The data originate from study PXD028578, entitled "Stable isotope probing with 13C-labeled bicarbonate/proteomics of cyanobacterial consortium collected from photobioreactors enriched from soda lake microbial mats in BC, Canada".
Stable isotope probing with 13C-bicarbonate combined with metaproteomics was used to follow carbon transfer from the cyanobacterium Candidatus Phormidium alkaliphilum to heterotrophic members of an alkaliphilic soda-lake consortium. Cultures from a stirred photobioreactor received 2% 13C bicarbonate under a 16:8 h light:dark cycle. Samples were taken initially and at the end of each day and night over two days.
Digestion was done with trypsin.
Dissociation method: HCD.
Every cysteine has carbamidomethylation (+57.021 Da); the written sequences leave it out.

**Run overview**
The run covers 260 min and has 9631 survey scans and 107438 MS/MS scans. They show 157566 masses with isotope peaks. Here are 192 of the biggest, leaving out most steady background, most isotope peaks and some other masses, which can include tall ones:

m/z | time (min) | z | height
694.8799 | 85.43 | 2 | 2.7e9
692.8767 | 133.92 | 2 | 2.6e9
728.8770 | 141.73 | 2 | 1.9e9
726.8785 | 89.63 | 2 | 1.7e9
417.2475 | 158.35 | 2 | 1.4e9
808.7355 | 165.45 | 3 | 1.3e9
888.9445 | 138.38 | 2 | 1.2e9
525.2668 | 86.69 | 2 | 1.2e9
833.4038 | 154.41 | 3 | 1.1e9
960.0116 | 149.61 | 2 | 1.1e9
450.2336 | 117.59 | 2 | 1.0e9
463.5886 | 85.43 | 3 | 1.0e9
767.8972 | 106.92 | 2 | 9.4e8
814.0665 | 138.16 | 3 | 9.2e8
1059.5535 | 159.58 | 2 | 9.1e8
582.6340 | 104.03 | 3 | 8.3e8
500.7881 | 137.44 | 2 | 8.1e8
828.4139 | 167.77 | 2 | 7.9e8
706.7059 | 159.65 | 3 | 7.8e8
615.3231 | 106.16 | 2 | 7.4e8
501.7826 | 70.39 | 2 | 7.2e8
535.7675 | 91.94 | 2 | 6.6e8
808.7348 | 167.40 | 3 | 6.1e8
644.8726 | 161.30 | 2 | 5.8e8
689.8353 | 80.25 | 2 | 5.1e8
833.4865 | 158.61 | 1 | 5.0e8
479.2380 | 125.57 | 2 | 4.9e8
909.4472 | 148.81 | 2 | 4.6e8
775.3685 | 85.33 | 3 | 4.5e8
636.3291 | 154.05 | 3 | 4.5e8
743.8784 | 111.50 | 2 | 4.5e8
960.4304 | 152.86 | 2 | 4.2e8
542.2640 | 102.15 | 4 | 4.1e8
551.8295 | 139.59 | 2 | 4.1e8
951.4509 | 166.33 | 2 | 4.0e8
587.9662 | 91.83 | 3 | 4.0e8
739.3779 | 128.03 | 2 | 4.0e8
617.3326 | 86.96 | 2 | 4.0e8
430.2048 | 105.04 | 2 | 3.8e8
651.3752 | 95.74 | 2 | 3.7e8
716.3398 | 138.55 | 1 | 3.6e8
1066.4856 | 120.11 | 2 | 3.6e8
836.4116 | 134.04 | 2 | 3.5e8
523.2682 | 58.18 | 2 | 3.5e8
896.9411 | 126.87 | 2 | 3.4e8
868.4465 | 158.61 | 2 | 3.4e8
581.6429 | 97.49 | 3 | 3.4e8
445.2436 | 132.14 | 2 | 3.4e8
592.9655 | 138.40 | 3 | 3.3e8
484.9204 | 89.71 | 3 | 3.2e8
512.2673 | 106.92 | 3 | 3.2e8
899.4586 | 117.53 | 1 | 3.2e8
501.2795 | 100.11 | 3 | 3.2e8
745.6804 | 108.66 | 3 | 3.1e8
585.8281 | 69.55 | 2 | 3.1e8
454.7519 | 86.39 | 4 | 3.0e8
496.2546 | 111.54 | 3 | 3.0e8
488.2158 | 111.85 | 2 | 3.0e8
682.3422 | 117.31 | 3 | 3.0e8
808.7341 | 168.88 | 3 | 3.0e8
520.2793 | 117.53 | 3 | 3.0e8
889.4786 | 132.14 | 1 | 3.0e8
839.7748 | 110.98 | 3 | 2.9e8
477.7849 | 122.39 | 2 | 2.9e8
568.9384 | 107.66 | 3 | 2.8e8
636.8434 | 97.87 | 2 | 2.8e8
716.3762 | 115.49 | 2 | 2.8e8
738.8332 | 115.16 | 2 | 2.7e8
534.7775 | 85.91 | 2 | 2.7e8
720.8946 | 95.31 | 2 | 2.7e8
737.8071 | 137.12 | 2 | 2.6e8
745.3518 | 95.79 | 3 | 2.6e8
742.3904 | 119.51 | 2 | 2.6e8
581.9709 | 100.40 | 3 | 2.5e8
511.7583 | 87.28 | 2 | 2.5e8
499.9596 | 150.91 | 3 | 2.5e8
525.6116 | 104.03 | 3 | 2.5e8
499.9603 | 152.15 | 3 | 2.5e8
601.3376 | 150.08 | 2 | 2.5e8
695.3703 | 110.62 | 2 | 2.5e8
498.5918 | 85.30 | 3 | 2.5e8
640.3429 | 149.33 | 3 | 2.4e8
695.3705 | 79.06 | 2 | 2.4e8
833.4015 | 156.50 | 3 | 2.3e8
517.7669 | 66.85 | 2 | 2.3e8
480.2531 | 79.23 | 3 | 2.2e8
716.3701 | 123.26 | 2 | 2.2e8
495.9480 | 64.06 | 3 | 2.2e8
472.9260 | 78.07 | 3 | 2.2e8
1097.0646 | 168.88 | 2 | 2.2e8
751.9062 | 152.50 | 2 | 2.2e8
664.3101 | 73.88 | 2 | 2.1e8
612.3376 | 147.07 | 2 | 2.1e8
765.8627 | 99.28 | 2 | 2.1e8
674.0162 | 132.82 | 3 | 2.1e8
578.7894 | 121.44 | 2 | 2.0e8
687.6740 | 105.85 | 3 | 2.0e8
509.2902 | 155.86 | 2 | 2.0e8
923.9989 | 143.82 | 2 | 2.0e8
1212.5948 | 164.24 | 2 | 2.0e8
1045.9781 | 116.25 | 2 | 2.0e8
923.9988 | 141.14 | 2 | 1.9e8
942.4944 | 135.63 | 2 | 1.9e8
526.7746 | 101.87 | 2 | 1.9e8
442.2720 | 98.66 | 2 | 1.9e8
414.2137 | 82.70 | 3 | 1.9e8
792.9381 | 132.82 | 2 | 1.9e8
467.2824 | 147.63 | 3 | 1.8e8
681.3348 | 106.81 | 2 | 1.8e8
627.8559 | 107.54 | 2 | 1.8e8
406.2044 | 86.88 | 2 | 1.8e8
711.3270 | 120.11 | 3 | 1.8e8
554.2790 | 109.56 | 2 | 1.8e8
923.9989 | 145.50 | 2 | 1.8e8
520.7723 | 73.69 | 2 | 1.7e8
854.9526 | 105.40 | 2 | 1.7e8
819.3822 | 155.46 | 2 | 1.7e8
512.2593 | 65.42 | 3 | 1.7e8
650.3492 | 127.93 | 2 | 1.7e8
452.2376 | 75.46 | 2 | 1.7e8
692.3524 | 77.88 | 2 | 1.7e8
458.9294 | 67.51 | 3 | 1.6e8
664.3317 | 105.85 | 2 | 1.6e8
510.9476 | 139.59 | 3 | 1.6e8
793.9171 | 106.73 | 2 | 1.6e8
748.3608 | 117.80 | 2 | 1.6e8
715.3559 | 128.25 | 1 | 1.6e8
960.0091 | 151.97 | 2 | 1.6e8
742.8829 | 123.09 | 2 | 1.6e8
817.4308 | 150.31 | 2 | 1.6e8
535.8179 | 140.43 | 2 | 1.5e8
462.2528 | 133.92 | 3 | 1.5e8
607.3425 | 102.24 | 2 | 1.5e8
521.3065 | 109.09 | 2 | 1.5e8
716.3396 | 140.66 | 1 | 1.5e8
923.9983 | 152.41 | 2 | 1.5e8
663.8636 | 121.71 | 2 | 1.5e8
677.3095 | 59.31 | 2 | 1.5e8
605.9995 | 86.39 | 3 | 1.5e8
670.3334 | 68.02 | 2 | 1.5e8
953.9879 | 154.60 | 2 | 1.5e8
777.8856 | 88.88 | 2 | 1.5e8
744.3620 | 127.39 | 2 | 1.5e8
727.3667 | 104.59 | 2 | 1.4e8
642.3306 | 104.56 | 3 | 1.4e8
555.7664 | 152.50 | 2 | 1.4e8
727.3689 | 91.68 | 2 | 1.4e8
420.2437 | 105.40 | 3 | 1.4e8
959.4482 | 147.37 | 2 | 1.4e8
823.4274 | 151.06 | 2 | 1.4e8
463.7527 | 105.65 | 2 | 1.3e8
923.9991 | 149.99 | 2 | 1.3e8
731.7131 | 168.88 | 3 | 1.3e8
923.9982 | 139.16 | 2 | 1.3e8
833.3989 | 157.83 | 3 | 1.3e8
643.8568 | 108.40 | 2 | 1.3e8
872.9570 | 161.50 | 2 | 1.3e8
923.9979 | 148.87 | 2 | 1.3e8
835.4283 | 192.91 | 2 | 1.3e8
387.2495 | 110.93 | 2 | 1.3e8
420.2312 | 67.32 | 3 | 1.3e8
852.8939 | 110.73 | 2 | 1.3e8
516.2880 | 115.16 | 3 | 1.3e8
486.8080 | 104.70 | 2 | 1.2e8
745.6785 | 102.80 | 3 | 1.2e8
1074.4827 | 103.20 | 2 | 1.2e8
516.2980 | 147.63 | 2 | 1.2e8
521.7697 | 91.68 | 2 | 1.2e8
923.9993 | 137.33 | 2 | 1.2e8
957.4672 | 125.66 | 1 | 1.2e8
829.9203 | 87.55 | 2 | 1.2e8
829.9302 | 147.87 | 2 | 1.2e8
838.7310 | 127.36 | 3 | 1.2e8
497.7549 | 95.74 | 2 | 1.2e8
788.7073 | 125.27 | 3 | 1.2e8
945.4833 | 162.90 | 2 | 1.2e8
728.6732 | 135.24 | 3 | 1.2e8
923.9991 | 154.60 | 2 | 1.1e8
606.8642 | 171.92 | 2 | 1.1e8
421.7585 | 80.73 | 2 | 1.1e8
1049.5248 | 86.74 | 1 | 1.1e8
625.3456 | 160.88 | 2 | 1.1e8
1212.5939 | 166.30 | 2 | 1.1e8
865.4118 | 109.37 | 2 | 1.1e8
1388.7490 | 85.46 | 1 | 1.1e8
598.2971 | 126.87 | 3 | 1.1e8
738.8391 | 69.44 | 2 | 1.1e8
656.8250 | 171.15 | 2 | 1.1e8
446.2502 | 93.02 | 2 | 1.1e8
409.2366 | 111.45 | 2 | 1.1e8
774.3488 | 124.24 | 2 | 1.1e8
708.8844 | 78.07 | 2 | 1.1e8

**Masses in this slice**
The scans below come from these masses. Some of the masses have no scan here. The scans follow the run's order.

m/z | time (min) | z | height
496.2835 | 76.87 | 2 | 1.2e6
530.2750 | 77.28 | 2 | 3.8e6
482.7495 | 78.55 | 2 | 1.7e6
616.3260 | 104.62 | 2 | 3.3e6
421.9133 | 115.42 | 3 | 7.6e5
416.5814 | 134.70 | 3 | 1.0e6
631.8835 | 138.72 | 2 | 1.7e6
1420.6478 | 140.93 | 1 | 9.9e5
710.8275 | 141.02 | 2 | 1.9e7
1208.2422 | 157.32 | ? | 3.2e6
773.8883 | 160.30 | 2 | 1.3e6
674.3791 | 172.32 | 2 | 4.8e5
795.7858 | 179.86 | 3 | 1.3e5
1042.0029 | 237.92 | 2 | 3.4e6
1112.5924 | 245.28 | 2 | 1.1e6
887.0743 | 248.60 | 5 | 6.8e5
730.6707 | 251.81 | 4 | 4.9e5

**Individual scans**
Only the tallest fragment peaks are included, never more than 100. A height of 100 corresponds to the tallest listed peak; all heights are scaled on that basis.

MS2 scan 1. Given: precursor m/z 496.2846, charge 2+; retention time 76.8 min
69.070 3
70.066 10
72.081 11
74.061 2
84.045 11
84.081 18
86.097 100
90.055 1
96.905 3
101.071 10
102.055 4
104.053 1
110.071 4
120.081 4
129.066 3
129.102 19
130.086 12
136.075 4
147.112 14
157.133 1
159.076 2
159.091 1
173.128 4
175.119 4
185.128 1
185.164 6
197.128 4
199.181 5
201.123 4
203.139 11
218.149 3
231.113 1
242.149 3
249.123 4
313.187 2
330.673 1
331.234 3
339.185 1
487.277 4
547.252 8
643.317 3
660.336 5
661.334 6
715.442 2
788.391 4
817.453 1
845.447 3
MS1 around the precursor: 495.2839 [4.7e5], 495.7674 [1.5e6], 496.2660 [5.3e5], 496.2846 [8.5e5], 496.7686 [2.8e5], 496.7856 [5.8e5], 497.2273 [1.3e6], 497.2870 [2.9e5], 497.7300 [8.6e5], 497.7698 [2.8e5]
Proposed sequence: EFIRDLAK 0.80; EFLRDLAK 0.15
Interpreted peaks for the first candidate: [(84.05, "immonium E-H2O"), (84.08, "immonium K-NH3"), (86.10, "immonium L/I"), (102.06, "a1"), (120.08, "immonium F"), (129.10, "y1-H2O"), (130.09, "y1-NH3"), (147.11, "y1"), (157.13, "int(LA-CO)"), (185.13, "int(LA)"), (201.12, "y2-NH3"), (218.15, "y2"), (249.12, "a2"), (331.23, "y3"), (487.28, "precursor-H2O²⁺"), (643.32, "b5-H2O"), (661.33, "b5"), (715.44, "y6"), (817.45, "a7"), (845.45, "b7")]

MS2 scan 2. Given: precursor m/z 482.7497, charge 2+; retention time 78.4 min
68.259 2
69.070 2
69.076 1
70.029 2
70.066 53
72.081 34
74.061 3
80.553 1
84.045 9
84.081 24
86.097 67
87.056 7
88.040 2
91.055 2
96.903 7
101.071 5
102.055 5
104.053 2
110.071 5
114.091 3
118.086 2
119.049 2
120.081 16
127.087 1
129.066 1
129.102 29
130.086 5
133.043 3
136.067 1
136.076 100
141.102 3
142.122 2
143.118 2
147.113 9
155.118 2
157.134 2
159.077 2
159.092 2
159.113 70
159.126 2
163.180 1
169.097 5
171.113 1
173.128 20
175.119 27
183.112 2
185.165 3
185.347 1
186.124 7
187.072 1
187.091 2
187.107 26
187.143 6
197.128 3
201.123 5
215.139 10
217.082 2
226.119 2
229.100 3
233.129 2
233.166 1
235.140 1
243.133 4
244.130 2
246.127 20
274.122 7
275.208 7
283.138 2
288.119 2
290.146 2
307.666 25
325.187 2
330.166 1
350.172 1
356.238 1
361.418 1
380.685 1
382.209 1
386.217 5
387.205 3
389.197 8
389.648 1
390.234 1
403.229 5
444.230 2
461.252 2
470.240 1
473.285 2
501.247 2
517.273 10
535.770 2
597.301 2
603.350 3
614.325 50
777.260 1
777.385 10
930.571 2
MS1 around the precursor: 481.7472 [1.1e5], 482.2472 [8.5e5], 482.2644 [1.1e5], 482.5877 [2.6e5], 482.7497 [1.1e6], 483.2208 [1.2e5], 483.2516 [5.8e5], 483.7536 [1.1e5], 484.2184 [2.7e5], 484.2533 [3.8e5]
Proposed sequence: SVYPNLDR at M+1 0.99
Interpreted peaks: [(70.07, "immonium P"), (72.08, "immonium V"), (86.10, "immonium L/I"), (87.06, "immonium N"), (88.04, "immonium D"), (136.08, "immonium Y"), (159.11, "a2"), (169.10, "b2-H2O"), (175.12, "y1"), (187.11, "b2"), (290.15, "y2"), (307.67, "y5²⁺"), (325.19, "int(PNL)"), (350.17, "b3"), (380.69, "y6-NH3²⁺"), (389.20, "y6²⁺"), (403.23, "y3"), (517.27, "y4"), (597.30, "y5-NH3"), (614.33, "y5"), (777.39, "y6")]

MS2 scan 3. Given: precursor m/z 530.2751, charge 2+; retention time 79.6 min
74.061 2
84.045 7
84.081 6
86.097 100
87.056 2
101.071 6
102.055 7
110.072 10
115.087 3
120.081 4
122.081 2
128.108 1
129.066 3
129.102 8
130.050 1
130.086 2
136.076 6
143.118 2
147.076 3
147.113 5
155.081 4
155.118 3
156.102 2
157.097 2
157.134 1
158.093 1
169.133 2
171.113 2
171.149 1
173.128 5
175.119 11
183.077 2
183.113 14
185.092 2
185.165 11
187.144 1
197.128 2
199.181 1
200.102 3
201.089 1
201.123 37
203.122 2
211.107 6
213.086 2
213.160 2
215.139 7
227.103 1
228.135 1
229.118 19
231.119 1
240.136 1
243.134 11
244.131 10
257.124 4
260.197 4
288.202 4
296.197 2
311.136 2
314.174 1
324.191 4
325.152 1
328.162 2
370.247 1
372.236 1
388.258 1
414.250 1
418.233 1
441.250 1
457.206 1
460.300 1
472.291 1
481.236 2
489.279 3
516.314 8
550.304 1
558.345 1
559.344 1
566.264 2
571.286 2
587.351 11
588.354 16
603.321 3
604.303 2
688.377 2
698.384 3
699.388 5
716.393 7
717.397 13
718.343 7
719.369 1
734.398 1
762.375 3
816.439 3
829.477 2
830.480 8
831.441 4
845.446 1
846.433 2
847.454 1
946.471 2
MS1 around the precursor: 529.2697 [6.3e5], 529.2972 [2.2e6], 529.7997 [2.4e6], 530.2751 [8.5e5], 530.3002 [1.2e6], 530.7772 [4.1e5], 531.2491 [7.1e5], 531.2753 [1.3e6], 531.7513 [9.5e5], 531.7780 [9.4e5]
Proposed sequence: IDLNNSDIR 0.99
Interpreted peaks: [(86.10, "immonium L/I"), (87.06, "immonium N"), (158.09, "y1-NH3"), (175.12, "y1"), (201.12, "a2"), (211.11, "b2-H2O"), (229.12, "b2"), (288.20, "y2"), (324.19, "b3-H2O"), (457.21, "int(DLNN)"), (604.30, "y5"), (718.34, "y6"), (831.44, "y7"), (946.47, "y8")]
Probable co-eluting peptide: EVIEAGAQLK (2+, m/z 529.30): y1 147.11, y2 260.20, y3 388.26, y5 516.31, y6 587.35, y7 716.39, y8 829.48

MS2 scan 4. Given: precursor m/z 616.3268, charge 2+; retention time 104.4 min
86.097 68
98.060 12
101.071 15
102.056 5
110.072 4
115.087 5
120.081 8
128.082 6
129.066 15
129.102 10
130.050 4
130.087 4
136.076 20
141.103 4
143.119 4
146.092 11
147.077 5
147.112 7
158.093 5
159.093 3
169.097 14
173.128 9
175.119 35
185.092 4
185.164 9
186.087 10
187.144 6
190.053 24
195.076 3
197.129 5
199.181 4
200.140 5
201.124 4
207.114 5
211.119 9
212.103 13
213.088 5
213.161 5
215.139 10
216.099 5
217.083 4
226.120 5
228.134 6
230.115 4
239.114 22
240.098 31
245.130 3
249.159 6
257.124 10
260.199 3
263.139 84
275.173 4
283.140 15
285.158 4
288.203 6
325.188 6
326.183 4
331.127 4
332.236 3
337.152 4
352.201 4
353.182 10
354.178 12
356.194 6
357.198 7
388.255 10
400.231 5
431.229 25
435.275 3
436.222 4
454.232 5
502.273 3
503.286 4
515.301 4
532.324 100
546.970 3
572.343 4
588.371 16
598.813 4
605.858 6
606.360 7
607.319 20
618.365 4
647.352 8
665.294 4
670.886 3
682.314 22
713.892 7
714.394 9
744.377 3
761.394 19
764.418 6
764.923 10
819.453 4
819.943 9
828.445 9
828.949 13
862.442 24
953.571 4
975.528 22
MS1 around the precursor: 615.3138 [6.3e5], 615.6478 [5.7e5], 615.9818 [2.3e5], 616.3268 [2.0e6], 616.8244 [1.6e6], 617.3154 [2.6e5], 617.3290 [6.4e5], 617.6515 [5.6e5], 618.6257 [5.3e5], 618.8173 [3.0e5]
Proposed sequence: QQLTNDPFIR 0.99
Interpreted peaks: [(86.10, "immonium L/I"), (101.07, "a1"), (120.08, "immonium F"), (158.09, "y1-NH3"), (175.12, "y1"), (185.09, "int(DP-CO)"), (187.14, "int(LT-CO)"), (197.13, "int(LT-H2O)"), (213.09, "int(DP)"), (215.14, "int(LT)"), (216.10, "int(TN)"), (239.11, "b2-H2O"), (240.10, "b2-NH3"), (245.13, "int(PF)"), (257.12, "b2"), (288.20, "y2"), (331.13, "int(TND)"), (352.20, "b3-H2O"), (353.18, "b3-NH3"), (435.28, "y3"), (454.23, "b4-NH3"), (515.30, "y4-NH3"), (532.32, "y4"), (607.32, "precursor-H2O²⁺"), (647.35, "y5"), (682.31, "b6-H2O"), (761.39, "y6"), (862.44, "y7"), (975.53, "y8")]

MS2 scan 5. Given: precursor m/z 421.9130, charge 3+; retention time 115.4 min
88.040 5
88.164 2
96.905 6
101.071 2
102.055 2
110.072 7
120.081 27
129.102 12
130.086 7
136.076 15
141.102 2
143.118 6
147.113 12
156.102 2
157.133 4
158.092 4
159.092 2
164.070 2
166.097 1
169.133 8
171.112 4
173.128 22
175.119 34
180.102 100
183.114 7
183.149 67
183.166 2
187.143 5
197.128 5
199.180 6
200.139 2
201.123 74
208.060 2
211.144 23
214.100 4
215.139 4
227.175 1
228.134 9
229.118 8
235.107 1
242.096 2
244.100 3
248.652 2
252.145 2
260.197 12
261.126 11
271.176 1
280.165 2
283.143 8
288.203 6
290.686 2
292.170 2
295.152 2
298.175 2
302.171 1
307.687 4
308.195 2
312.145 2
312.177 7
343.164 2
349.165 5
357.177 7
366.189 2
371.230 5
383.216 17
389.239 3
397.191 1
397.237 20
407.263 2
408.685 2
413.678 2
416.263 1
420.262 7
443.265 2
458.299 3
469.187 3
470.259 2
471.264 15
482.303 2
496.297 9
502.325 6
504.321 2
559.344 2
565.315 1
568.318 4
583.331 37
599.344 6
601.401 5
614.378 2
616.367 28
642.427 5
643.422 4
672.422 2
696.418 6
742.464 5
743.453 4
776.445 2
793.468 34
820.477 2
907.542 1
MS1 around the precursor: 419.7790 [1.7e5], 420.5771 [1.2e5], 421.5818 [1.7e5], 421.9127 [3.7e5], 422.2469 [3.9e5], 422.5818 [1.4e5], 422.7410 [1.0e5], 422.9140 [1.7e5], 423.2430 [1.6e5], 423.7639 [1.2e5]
Proposed sequence: LM[+15.9949]PLPISLAHR 0.99
Interpreted peaks: [(110.07, "immonium H"), (158.09, "y1-NH3"), (175.12, "y1"), (197.13, "b2-CH4SO"), (248.65, "y4²⁺"), (261.13, "b2"), (280.17, "int(PIS-H2O)"), (292.17, "y5²⁺"), (295.15, "y2-NH3"), (298.18, "int(PIS)"), (308.20, "int(PLP)"), (312.18, "y2"), (366.19, "y3-NH3"), (383.22, "y3"), (397.24, "y7²⁺"), (407.26, "b4-CH4SO"), (443.27, "a4"), (471.26, "b4"), (496.30, "y4"), (504.32, "b5-CH4SO"), (565.32, "y5-H2O"), (568.32, "b5"), (583.33, "y5"), (696.42, "y6"), (776.45, "y7-NH3"), (793.47, "y7")]

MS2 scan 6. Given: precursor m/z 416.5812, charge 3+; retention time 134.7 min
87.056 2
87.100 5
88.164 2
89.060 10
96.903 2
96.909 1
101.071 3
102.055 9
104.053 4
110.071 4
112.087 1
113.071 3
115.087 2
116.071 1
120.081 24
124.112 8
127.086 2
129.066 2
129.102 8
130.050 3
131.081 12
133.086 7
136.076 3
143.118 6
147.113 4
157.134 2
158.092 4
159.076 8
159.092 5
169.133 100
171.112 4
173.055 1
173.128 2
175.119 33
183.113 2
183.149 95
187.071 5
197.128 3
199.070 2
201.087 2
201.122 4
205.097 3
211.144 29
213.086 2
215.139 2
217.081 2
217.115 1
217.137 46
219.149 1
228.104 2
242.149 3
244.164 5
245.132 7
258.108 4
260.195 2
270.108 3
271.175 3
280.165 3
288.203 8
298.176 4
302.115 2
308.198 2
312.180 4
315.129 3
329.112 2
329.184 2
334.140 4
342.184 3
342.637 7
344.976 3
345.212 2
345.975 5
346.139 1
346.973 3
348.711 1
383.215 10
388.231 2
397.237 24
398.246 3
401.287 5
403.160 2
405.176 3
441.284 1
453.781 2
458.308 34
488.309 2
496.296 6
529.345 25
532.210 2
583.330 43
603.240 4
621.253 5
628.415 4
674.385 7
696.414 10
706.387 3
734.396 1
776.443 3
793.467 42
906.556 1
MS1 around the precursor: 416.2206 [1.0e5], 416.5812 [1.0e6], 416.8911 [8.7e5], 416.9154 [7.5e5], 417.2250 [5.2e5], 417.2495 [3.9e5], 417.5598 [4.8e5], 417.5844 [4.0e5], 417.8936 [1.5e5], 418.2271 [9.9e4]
Relative to scan 5, this peptide measures about 16.00 Da lighter. The peaks in common include that scan's y1, y2, y3, y4, y5, y6, y7 and y7²⁺. Moved by the same mass: that scan's b2 to 245.13.
Proposed sequence: LMPLPISLAHR 0.99
Interpreted peaks: [(104.05, "immonium M"), (110.07, "immonium H"), (112.09, "immonium R-NH3"), (158.09, "y1-NH3"), (175.12, "y1"), (217.14, "a2"), (245.13, "b2"), (280.17, "int(PIS-H2O)"), (298.18, "int(PIS)"), (308.20, "int(PLP)"), (312.18, "y2"), (342.18, "b3"), (348.71, "y6²⁺"), (383.22, "y3"), (388.23, "y7-H2O²⁺"), (397.24, "y7²⁺"), (453.78, "y8²⁺"), (496.30, "y4"), (583.33, "y5"), (696.41, "y6"), (776.44, "y7-NH3"), (793.47, "y7"), (906.56, "y8")]

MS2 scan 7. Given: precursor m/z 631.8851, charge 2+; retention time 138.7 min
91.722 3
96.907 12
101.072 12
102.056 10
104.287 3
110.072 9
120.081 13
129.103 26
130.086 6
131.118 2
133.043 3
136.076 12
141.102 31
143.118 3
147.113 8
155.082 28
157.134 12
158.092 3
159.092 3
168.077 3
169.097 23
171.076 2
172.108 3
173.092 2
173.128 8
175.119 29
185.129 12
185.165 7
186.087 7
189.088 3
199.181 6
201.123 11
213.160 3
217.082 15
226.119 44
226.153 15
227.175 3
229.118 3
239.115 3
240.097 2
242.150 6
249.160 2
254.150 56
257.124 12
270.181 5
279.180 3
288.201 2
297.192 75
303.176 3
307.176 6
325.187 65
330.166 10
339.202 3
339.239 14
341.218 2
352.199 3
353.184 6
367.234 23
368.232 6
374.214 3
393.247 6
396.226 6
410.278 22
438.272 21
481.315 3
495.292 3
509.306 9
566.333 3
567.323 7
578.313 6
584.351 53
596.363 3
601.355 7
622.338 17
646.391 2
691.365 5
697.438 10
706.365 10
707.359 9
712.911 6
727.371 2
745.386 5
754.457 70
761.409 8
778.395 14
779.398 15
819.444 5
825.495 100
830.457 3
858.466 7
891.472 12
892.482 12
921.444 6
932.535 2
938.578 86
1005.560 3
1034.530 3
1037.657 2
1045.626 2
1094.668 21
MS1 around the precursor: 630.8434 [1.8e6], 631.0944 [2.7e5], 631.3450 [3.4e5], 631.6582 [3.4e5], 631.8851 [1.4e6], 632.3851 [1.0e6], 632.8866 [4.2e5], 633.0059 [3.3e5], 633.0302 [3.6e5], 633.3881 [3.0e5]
Proposed sequence: APGVIAGLPLAQR 0.99
Interpreted peaks: [(101.07, "immonium Q"), (141.10, "a2"), (155.08, "int(PG)"), (157.13, "int(IA-CO)"), (158.09, "y1-NH3"), (169.10, "b2"), (175.12, "y1"), (185.13, "int(IA)"), (185.17, "int(VI-CO)"), (213.16, "int(VI)"), (226.12, "b3"), (242.15, "int(IAG)"), (254.15, "int(PGV)"), (270.18, "int(GVI)"), (297.19, "a4"), (303.18, "y2"), (307.18, "b4-H2O"), (325.19, "b4"), (339.20, "int(AGLP)"), (341.22, "int(GVIA)"), (367.23, "int(PGVI)"), (374.21, "y3"), (410.28, "a5"), (438.27, "b5"), (481.32, "a6"), (495.29, "int(PGVIAG)"), (509.31, "b6"), (566.33, "b7"), (567.32, "y5-NH3"), (584.35, "y5"), (596.36, "y12²⁺"), (697.44, "y6"), (754.46, "y7"), (825.50, "y8"), (938.58, "y9"), (1094.67, "y11")]

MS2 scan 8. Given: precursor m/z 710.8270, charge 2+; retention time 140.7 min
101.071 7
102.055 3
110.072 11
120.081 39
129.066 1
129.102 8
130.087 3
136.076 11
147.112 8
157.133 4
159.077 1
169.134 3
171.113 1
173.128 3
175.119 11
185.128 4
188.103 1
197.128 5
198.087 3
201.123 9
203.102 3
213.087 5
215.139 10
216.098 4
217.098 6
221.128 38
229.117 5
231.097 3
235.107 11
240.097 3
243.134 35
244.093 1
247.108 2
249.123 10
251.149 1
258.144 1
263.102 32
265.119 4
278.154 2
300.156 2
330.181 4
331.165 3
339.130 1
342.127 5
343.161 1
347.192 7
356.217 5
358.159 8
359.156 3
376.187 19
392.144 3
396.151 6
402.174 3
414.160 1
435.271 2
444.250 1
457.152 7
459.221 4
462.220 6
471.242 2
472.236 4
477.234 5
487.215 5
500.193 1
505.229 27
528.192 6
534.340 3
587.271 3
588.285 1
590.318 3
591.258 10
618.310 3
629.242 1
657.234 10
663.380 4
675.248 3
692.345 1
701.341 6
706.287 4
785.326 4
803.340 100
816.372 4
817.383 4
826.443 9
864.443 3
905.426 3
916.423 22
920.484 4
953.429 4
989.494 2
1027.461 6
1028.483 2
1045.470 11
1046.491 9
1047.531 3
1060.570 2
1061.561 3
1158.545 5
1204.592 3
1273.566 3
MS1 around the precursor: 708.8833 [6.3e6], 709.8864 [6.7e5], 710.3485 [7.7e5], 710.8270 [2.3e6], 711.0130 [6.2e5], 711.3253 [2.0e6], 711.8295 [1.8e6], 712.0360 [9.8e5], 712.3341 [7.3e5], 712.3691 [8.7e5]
Proposed sequence: FDIEIPDEDAEK 0.99
Interpreted peaks: [(102.06, "immonium E"), (120.08, "immonium F"), (129.10, "y1-H2O"), (130.09, "y1-NH3"), (147.11, "y1"), (201.12, "int(DI-CO)"), (213.09, "int(PD)"), (215.14, "int(IE-CO)"), (229.12, "int(DI)"), (235.11, "a2"), (243.13, "int(IE)"), (258.14, "y2-H2O"), (263.10, "b2"), (342.13, "int(PDE)"), (347.19, "y3"), (356.22, "int(IEI)"), (358.16, "int(DIE)"), (376.19, "b3"), (402.17, "y7²⁺"), (462.22, "y4"), (471.24, "int(DIEI)"), (477.23, "a4"), (487.22, "b4-H2O"), (505.23, "b4"), (528.19, "int(PDEDA)"), (590.32, "a5"), (591.26, "y5"), (618.31, "b5"), (657.23, "int(PDEDAE)"), (706.29, "y6"), (785.33, "y7-H2O"), (803.34, "y7"), (916.42, "y8"), (1027.46, "y9-H2O"), (1045.47, "y9"), (1158.55, "y10"), (1273.57, "y11")]

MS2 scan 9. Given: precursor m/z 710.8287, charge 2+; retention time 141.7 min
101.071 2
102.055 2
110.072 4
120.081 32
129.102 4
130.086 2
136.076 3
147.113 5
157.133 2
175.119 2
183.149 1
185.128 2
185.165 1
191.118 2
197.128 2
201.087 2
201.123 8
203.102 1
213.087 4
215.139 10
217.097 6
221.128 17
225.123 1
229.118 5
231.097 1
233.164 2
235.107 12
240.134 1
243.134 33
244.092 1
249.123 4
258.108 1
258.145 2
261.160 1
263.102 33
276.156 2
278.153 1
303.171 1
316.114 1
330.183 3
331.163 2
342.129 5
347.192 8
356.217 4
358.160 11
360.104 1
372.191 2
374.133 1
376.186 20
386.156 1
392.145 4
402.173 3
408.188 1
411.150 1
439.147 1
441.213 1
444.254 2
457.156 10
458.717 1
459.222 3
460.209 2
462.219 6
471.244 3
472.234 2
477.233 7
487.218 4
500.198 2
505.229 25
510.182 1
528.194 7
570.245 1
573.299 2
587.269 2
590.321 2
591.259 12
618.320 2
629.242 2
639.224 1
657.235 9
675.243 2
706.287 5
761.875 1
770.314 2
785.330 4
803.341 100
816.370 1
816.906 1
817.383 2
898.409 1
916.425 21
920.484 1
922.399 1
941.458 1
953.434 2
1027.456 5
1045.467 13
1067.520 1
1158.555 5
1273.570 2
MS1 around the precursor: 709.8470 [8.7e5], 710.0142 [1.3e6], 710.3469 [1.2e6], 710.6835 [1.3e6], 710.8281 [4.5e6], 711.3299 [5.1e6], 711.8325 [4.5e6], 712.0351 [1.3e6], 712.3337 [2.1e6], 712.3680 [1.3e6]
Same precursor as scan 8. The peaks in common include that scan's y5, y6, y7, y7²⁺, y8, y9, y10 and y11.
Proposed sequence: FDIEIPDEDAEK 0.99
Interpreted peaks: [(102.06, "immonium E"), (120.08, "immonium F"), (129.10, "y1-H2O"), (130.09, "y1-NH3"), (147.11, "y1"), (201.09, "int(AE)"), (201.12, "int(DI-CO)"), (213.09, "int(PD)"), (215.14, "int(IE-CO)"), (225.12, "int(IE-H2O)"), (229.12, "int(DI)"), (235.11, "a2"), (243.13, "int(IE)"), (258.15, "y2-H2O"), (263.10, "b2"), (276.16, "y2"), (316.11, "int(EDA)"), (342.13, "int(PDE)"), (347.19, "y3"), (356.22, "int(IEI)"), (358.16, "int(DIE)"), (360.10, "int(DED)"), (376.19, "b3"), (402.17, "y7²⁺"), (457.16, "int(PDED)"), (458.72, "y8²⁺"), (462.22, "y4"), (471.24, "int(DIEI)"), (477.23, "a4"), (487.22, "b4-H2O"), (505.23, "b4"), (528.19, "int(PDEDA)"), (591.26, "y5"), (657.24, "int(PDEDAE)"), (706.29, "y6"), (785.33, "y7-H2O"), (803.34, "y7"), (898.41, "y8-H2O"), (916.43, "y8"), (1027.46, "y9-H2O"), (1045.47, "y9"), (1158.56, "y10"), (1273.57, "y11")]

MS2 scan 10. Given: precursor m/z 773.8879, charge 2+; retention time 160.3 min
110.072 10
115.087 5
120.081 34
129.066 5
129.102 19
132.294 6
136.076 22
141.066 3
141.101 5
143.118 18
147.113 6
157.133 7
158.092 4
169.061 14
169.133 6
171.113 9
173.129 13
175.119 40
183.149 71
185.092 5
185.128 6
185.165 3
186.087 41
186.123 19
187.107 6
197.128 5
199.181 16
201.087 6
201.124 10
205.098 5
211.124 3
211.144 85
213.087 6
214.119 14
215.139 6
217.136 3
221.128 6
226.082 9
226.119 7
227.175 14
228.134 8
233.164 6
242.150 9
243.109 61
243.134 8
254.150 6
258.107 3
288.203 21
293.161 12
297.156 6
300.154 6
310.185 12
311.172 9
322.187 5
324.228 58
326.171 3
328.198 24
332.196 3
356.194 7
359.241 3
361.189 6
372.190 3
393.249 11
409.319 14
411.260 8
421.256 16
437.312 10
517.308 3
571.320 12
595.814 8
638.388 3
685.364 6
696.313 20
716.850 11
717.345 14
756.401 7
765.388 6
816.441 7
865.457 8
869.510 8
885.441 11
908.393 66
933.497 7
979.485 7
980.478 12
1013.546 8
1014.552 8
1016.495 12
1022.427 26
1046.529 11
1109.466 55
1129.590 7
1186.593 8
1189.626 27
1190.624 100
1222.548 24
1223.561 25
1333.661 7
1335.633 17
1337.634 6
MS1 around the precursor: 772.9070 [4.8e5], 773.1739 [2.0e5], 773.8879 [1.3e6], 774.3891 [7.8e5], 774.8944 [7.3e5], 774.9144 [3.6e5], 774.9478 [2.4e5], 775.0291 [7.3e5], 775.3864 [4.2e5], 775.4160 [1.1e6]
Proposed sequence: no peptide assigned

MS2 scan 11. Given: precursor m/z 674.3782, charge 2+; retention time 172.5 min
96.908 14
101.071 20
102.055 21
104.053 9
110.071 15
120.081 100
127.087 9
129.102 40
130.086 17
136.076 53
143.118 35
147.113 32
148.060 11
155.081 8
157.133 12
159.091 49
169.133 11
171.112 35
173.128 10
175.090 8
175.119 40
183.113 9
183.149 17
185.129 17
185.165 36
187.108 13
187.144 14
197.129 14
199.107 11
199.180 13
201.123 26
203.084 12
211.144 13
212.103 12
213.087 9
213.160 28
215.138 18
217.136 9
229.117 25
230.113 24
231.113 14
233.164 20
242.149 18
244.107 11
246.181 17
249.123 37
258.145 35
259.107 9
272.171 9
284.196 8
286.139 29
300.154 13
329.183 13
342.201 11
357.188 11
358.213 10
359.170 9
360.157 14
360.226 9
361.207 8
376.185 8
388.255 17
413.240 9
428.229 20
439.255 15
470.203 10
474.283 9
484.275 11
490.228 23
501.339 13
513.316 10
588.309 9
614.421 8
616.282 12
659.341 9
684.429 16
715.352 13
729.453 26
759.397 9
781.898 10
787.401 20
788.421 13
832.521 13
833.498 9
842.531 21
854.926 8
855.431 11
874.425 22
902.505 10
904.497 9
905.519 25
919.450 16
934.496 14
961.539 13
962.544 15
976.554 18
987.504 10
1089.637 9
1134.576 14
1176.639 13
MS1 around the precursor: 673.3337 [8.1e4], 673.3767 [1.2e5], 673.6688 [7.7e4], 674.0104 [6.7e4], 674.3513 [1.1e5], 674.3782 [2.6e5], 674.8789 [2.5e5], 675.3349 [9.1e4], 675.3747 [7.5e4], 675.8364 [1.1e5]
Proposed sequence: EFTQLDIIAAVK 0.99
Interpreted peaks: [(101.07, "immonium Q"), (102.06, "a1"), (120.08, "immonium F"), (129.10, "y1-H2O"), (130.09, "y1-NH3"), (147.11, "y1"), (246.18, "y2"), (249.12, "a2"), (259.11, "b2-H2O"), (360.16, "b3-H2O"), (388.26, "y4"), (501.34, "y5"), (614.42, "y6"), (729.45, "y7"), (842.53, "y8")]

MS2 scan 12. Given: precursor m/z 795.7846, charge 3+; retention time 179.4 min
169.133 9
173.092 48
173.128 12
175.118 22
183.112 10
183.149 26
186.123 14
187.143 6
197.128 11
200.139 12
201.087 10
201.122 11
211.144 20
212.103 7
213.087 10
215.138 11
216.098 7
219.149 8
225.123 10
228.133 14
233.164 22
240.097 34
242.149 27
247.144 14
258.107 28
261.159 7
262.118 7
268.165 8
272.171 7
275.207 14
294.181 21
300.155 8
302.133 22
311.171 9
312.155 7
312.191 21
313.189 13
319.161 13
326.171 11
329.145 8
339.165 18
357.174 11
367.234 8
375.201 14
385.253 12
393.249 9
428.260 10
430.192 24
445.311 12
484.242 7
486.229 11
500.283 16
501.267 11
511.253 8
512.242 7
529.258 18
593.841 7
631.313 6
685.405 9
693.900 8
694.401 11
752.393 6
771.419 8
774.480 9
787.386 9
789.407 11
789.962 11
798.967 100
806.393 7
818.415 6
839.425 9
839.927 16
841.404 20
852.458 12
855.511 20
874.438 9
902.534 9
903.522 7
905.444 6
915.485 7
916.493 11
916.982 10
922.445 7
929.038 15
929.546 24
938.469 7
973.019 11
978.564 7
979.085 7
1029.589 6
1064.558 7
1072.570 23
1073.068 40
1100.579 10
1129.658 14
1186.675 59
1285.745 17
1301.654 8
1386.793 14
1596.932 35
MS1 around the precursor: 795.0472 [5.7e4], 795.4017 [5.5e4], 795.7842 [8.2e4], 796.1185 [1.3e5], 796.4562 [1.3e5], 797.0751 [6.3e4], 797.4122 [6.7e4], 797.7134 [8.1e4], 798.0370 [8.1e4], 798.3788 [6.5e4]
Proposed sequence: TAEQVFIPLTVGGGIQSLEGIKK 0.99
Interpreted peaks: [(173.09, "b2"), (228.13, "int(GGI)"), (275.21, "y2"), (294.18, "int(PLT-H2O)"), (300.16, "int(LEG)"), (302.13, "b3"), (312.19, "int(PLT)"), (329.15, "int(AEQ)"), (339.17, "int(EQV-H2O)"), (357.17, "int(EQV)"), (375.20, "int(QVF)"), (430.19, "b4"), (445.31, "y4"), (501.27, "a5"), (511.25, "b5-H2O"), (512.24, "b5-NH3"), (529.26, "b5"), (593.84, "y12²⁺"), (693.90, "y14²⁺"), (694.40, "y14²⁺ 13C"), (774.48, "y7"), (789.41, "b7"), (789.96, "y16-H2O²⁺"), (798.97, "y16²⁺"), (855.51, "y17²⁺"), (902.53, "y8"), (929.04, "y18²⁺"), (929.55, "y18²⁺ 13C"), (978.56, "y19²⁺"), (1100.58, "b10"), (1129.66, "y11"), (1186.68, "y12"), (1285.75, "y13"), (1386.79, "y14"), (1596.93, "y16")]

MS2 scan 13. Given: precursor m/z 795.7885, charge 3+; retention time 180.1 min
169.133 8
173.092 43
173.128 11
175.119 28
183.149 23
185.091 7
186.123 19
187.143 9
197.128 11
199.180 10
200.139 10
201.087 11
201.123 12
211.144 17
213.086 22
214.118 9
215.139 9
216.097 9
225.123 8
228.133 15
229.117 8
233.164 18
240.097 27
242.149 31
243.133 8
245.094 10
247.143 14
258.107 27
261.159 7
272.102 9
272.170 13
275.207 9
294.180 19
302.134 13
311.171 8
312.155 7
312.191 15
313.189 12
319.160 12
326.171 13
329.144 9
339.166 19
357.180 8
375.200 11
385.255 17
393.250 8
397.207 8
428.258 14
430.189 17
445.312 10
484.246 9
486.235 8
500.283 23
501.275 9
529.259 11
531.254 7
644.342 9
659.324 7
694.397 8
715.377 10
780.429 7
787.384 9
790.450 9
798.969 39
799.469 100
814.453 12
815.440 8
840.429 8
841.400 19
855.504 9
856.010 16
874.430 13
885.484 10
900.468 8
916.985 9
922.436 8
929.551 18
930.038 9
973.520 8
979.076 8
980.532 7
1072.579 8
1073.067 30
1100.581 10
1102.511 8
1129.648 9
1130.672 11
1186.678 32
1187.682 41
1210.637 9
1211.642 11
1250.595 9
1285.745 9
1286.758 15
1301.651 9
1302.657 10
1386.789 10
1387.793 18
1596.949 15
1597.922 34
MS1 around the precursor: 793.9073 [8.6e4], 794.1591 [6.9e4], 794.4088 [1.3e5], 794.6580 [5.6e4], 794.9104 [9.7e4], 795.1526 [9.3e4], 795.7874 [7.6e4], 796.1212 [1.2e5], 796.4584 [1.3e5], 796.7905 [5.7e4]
Same precursor as scan 12. The peaks in common include scan 12's y2, y4, y11, y12, y13, y14, y16²⁺ and y17²⁺.
Proposed sequence: TAEQVFIPLTVGGGIQSLEGIKK 0.99
Interpreted peaks: [(173.09, "b2"), (275.21, "y2"), (302.13, "b3"), (430.19, "b4"), (445.31, "y4"), (529.26, "b5"), (790.45, "y16-NH3²⁺"), (798.97, "y16²⁺"), (855.50, "y17²⁺"), (856.01, "y17²⁺ 13C"), (1129.65, "y11"), (1186.68, "y12"), (1187.68, "y12 13C"), (1285.75, "y13"), (1386.79, "y14")]

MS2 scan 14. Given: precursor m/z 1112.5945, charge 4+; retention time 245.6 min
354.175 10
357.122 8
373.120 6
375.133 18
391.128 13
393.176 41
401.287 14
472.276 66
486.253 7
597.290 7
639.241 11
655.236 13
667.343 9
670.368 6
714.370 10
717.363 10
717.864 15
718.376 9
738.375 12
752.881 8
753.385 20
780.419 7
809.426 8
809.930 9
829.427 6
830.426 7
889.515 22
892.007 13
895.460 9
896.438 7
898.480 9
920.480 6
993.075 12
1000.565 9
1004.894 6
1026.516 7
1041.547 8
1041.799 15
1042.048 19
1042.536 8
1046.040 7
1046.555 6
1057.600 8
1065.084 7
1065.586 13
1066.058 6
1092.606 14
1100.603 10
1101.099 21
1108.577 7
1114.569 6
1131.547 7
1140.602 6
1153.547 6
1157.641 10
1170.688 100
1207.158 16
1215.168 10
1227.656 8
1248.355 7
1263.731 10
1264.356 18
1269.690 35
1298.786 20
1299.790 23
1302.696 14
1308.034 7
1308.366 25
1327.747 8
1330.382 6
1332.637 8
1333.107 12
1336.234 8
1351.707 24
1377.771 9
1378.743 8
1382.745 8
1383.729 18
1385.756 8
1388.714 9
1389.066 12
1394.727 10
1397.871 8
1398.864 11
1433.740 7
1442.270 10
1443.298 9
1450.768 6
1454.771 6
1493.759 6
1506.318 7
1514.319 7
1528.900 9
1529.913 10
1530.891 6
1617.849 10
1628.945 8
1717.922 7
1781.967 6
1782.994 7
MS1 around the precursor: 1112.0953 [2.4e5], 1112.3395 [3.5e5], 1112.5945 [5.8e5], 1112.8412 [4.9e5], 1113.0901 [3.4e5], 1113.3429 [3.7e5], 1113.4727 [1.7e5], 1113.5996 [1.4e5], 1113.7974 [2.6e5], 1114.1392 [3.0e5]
Proposed sequence: TYQMDPANAIEAIKEVELDIAEGADIVM[+15.9949]VKPALPYLDIIR at M+3 0.55; TYQM[+15.9949]DPANAIEAIKEVELDIAEGADIVMVKPALPYLDIIR at M+3 0.20; TYQM[+15.9949]DPAN[+0.9840]AIEAIKEVELDIAEGADIVMVKPALPYLDIIR at M+2 0.15
Interpreted peaks for the first candidate: [(354.18, "int(PANA)"), (375.13, "int(QMD)"), (393.18, "b3"), (401.29, "y3"), (486.25, "int(KEVE)"), (639.24, "b5"), (889.52, "y7"), (1000.57, "y18²⁺"), (1065.08, "y19²⁺"), (1065.59, "y19²⁺ 13C"), (1100.60, "y20²⁺"), (1101.10, "y20²⁺ 13C"), (1170.69, "y10"), (1298.79, "y11"), (1299.79, "y11 13C")]

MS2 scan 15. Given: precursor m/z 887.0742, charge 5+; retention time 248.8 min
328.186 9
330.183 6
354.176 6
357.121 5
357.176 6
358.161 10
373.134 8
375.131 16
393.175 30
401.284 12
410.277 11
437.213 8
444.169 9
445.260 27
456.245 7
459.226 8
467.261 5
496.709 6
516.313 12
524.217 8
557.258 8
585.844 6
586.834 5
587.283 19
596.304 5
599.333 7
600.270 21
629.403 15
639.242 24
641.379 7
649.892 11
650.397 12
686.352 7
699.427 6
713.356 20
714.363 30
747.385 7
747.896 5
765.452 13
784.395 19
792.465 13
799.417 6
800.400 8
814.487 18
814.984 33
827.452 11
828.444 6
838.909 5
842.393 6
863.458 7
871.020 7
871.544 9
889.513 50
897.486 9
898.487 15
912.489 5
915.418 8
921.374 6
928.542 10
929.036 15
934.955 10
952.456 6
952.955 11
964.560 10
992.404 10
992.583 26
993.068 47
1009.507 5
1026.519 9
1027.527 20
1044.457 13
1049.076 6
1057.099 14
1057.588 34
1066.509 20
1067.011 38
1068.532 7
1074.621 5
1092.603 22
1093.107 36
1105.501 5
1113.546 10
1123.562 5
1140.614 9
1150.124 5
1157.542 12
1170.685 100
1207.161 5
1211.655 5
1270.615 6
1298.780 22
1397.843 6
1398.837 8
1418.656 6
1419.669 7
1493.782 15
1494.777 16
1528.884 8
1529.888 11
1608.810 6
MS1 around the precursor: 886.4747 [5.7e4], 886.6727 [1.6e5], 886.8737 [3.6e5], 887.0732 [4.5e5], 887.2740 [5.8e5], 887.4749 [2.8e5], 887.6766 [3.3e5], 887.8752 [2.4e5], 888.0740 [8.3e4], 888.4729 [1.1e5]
Proposed sequence: TYQMDPANAIEAIKEVELDIAEGADIVMVKPALPYLDIIR at M+3 0.99
Interpreted peaks: [(328.19, "int(DIV)"), (330.18, "int(VMV)"), (354.18, "int(PANA)"), (357.18, "int(GADI)"), (358.16, "int(EVE)"), (373.13, "int(EGAD)"), (375.13, "int(QMD)"), (393.18, "b3"), (401.28, "y3"), (410.28, "int(KPAL)"), (445.26, "y7²⁺"), (459.23, "int(DIVM)"), (467.26, "int(PANAI)"), (516.31, "y4"), (524.22, "b4"), (585.84, "y10²⁺"), (596.30, "int(PANAIE)"), (629.40, "y5"), (639.24, "b5"), (641.38, "y11-NH3²⁺"), (649.89, "y11²⁺"), (650.40, "y11²⁺ 13C"), (699.43, "y12²⁺"), (792.47, "y6"), (814.49, "y14²⁺"), (814.98, "y14²⁺ 13C"), (871.02, "y15²⁺"), (889.51, "y7"), (921.37, "b8"), (928.54, "y16²⁺"), (929.04, "y16²⁺ 13C"), (952.46, "b17²⁺"), (952.96, "b17²⁺ 13C"), (992.40, "b9"), (1057.10, "y19²⁺"), (1066.51, "b19²⁺"), (1067.01, "b19²⁺ 13C"), (1092.60, "y20²⁺"), (1093.11, "y20²⁺ 13C"), (1105.50, "b10"), (1170.69, "y10"), (1298.78, "y11"), (1397.84, "y12"), (1398.84, "y12 13C"), (1418.66, "b13"), (1419.67, "b13 13C"), (1528.88, "y13"), (1529.89, "y13 13C")]

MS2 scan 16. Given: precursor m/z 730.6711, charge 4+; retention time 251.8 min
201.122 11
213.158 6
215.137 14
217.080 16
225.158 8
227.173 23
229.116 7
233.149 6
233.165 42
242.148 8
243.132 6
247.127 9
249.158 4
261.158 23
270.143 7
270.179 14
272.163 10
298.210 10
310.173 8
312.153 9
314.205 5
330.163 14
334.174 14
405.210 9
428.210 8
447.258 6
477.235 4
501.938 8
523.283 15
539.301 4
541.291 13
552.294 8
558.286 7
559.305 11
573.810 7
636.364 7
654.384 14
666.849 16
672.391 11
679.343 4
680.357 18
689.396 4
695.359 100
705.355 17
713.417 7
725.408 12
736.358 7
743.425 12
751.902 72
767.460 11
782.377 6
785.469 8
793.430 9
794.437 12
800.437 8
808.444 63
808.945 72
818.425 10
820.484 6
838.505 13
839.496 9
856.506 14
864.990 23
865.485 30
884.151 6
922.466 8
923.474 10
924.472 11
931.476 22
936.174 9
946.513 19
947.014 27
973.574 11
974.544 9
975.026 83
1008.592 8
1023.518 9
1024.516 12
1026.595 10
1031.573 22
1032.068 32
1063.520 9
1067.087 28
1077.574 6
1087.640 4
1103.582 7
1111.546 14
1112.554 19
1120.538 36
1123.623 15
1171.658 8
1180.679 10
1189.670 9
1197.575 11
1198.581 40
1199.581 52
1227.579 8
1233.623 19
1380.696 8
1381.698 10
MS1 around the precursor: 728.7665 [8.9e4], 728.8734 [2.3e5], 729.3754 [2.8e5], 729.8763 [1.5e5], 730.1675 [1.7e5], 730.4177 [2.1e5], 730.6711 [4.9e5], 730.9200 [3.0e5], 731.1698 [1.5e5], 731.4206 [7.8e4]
Proposed sequence: IGTSSLLLAIGYILIGWTGLKGMMRPR at M+2 0.99
Interpreted peaks: [(242.15, "int(AIG)"), (298.21, "int(LLA)"), (314.21, "int(SLL)"), (334.17, "int(IGY)"), (405.21, "int(AIGY)"), (428.21, "b5-H2O"), (447.26, "int(IGYI)"), (523.28, "y9²⁺"), (539.30, "y14³⁺"), (541.29, "b6-H2O"), (559.31, "b6"), (573.81, "y10²⁺"), (654.38, "b7-H2O"), (666.85, "y11²⁺"), (672.39, "b7"), (695.36, "y12²⁺"), (751.90, "y13²⁺"), (767.46, "b8-H2O"), (785.47, "b8"), (808.44, "y14²⁺"), (808.95, "y14²⁺ 13C"), (838.51, "b9-H2O"), (856.51, "b9"), (864.99, "y15²⁺"), (865.49, "y15²⁺ 13C"), (946.51, "y16²⁺"), (947.01, "y16²⁺ 13C"), (975.03, "y17²⁺"), (1008.59, "b11-H2O"), (1031.57, "y18²⁺"), (1032.07, "y18²⁺ 13C"), (1067.09, "y19²⁺"), (1123.62, "y20²⁺"), (1171.66, "b12-H2O"), (1189.67, "b12")]

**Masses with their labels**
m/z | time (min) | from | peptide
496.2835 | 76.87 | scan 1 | EFIRDLAK (I or L uncertain)
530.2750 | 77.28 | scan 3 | IDLNNSDIR
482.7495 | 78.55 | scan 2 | SVYPNLDR at M+1
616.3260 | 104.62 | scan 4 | QQLTNDPFIR
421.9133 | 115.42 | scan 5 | LM[+15.9949]PLPISLAHR
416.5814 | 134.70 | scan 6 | LMPLPISLAHR
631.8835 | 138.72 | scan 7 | APGVIAGLPLAQR
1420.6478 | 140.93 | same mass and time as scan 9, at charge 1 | FDIEIPDEDAEK
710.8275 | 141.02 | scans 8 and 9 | FDIEIPDEDAEK
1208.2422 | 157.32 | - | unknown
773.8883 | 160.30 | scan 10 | unknown
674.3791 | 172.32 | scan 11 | EFTQLDIIAAVK
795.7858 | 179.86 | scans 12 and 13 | TAEQVFIPLTVGGGIQSLEGIKK
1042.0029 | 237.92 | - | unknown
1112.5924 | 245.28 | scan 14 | TYQMDPANAIEAIKEVELDIAEGADIVM[+15.9949]VKPALPYLDIIR at M+3 (modification uncertain)
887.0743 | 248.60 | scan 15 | TYQMDPANAIEAIKEVELDIAEGADIVMVKPALPYLDIIR at M+3
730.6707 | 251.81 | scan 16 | IGTSSLLLAIGYILIGWTGLKGMMRPR at M+2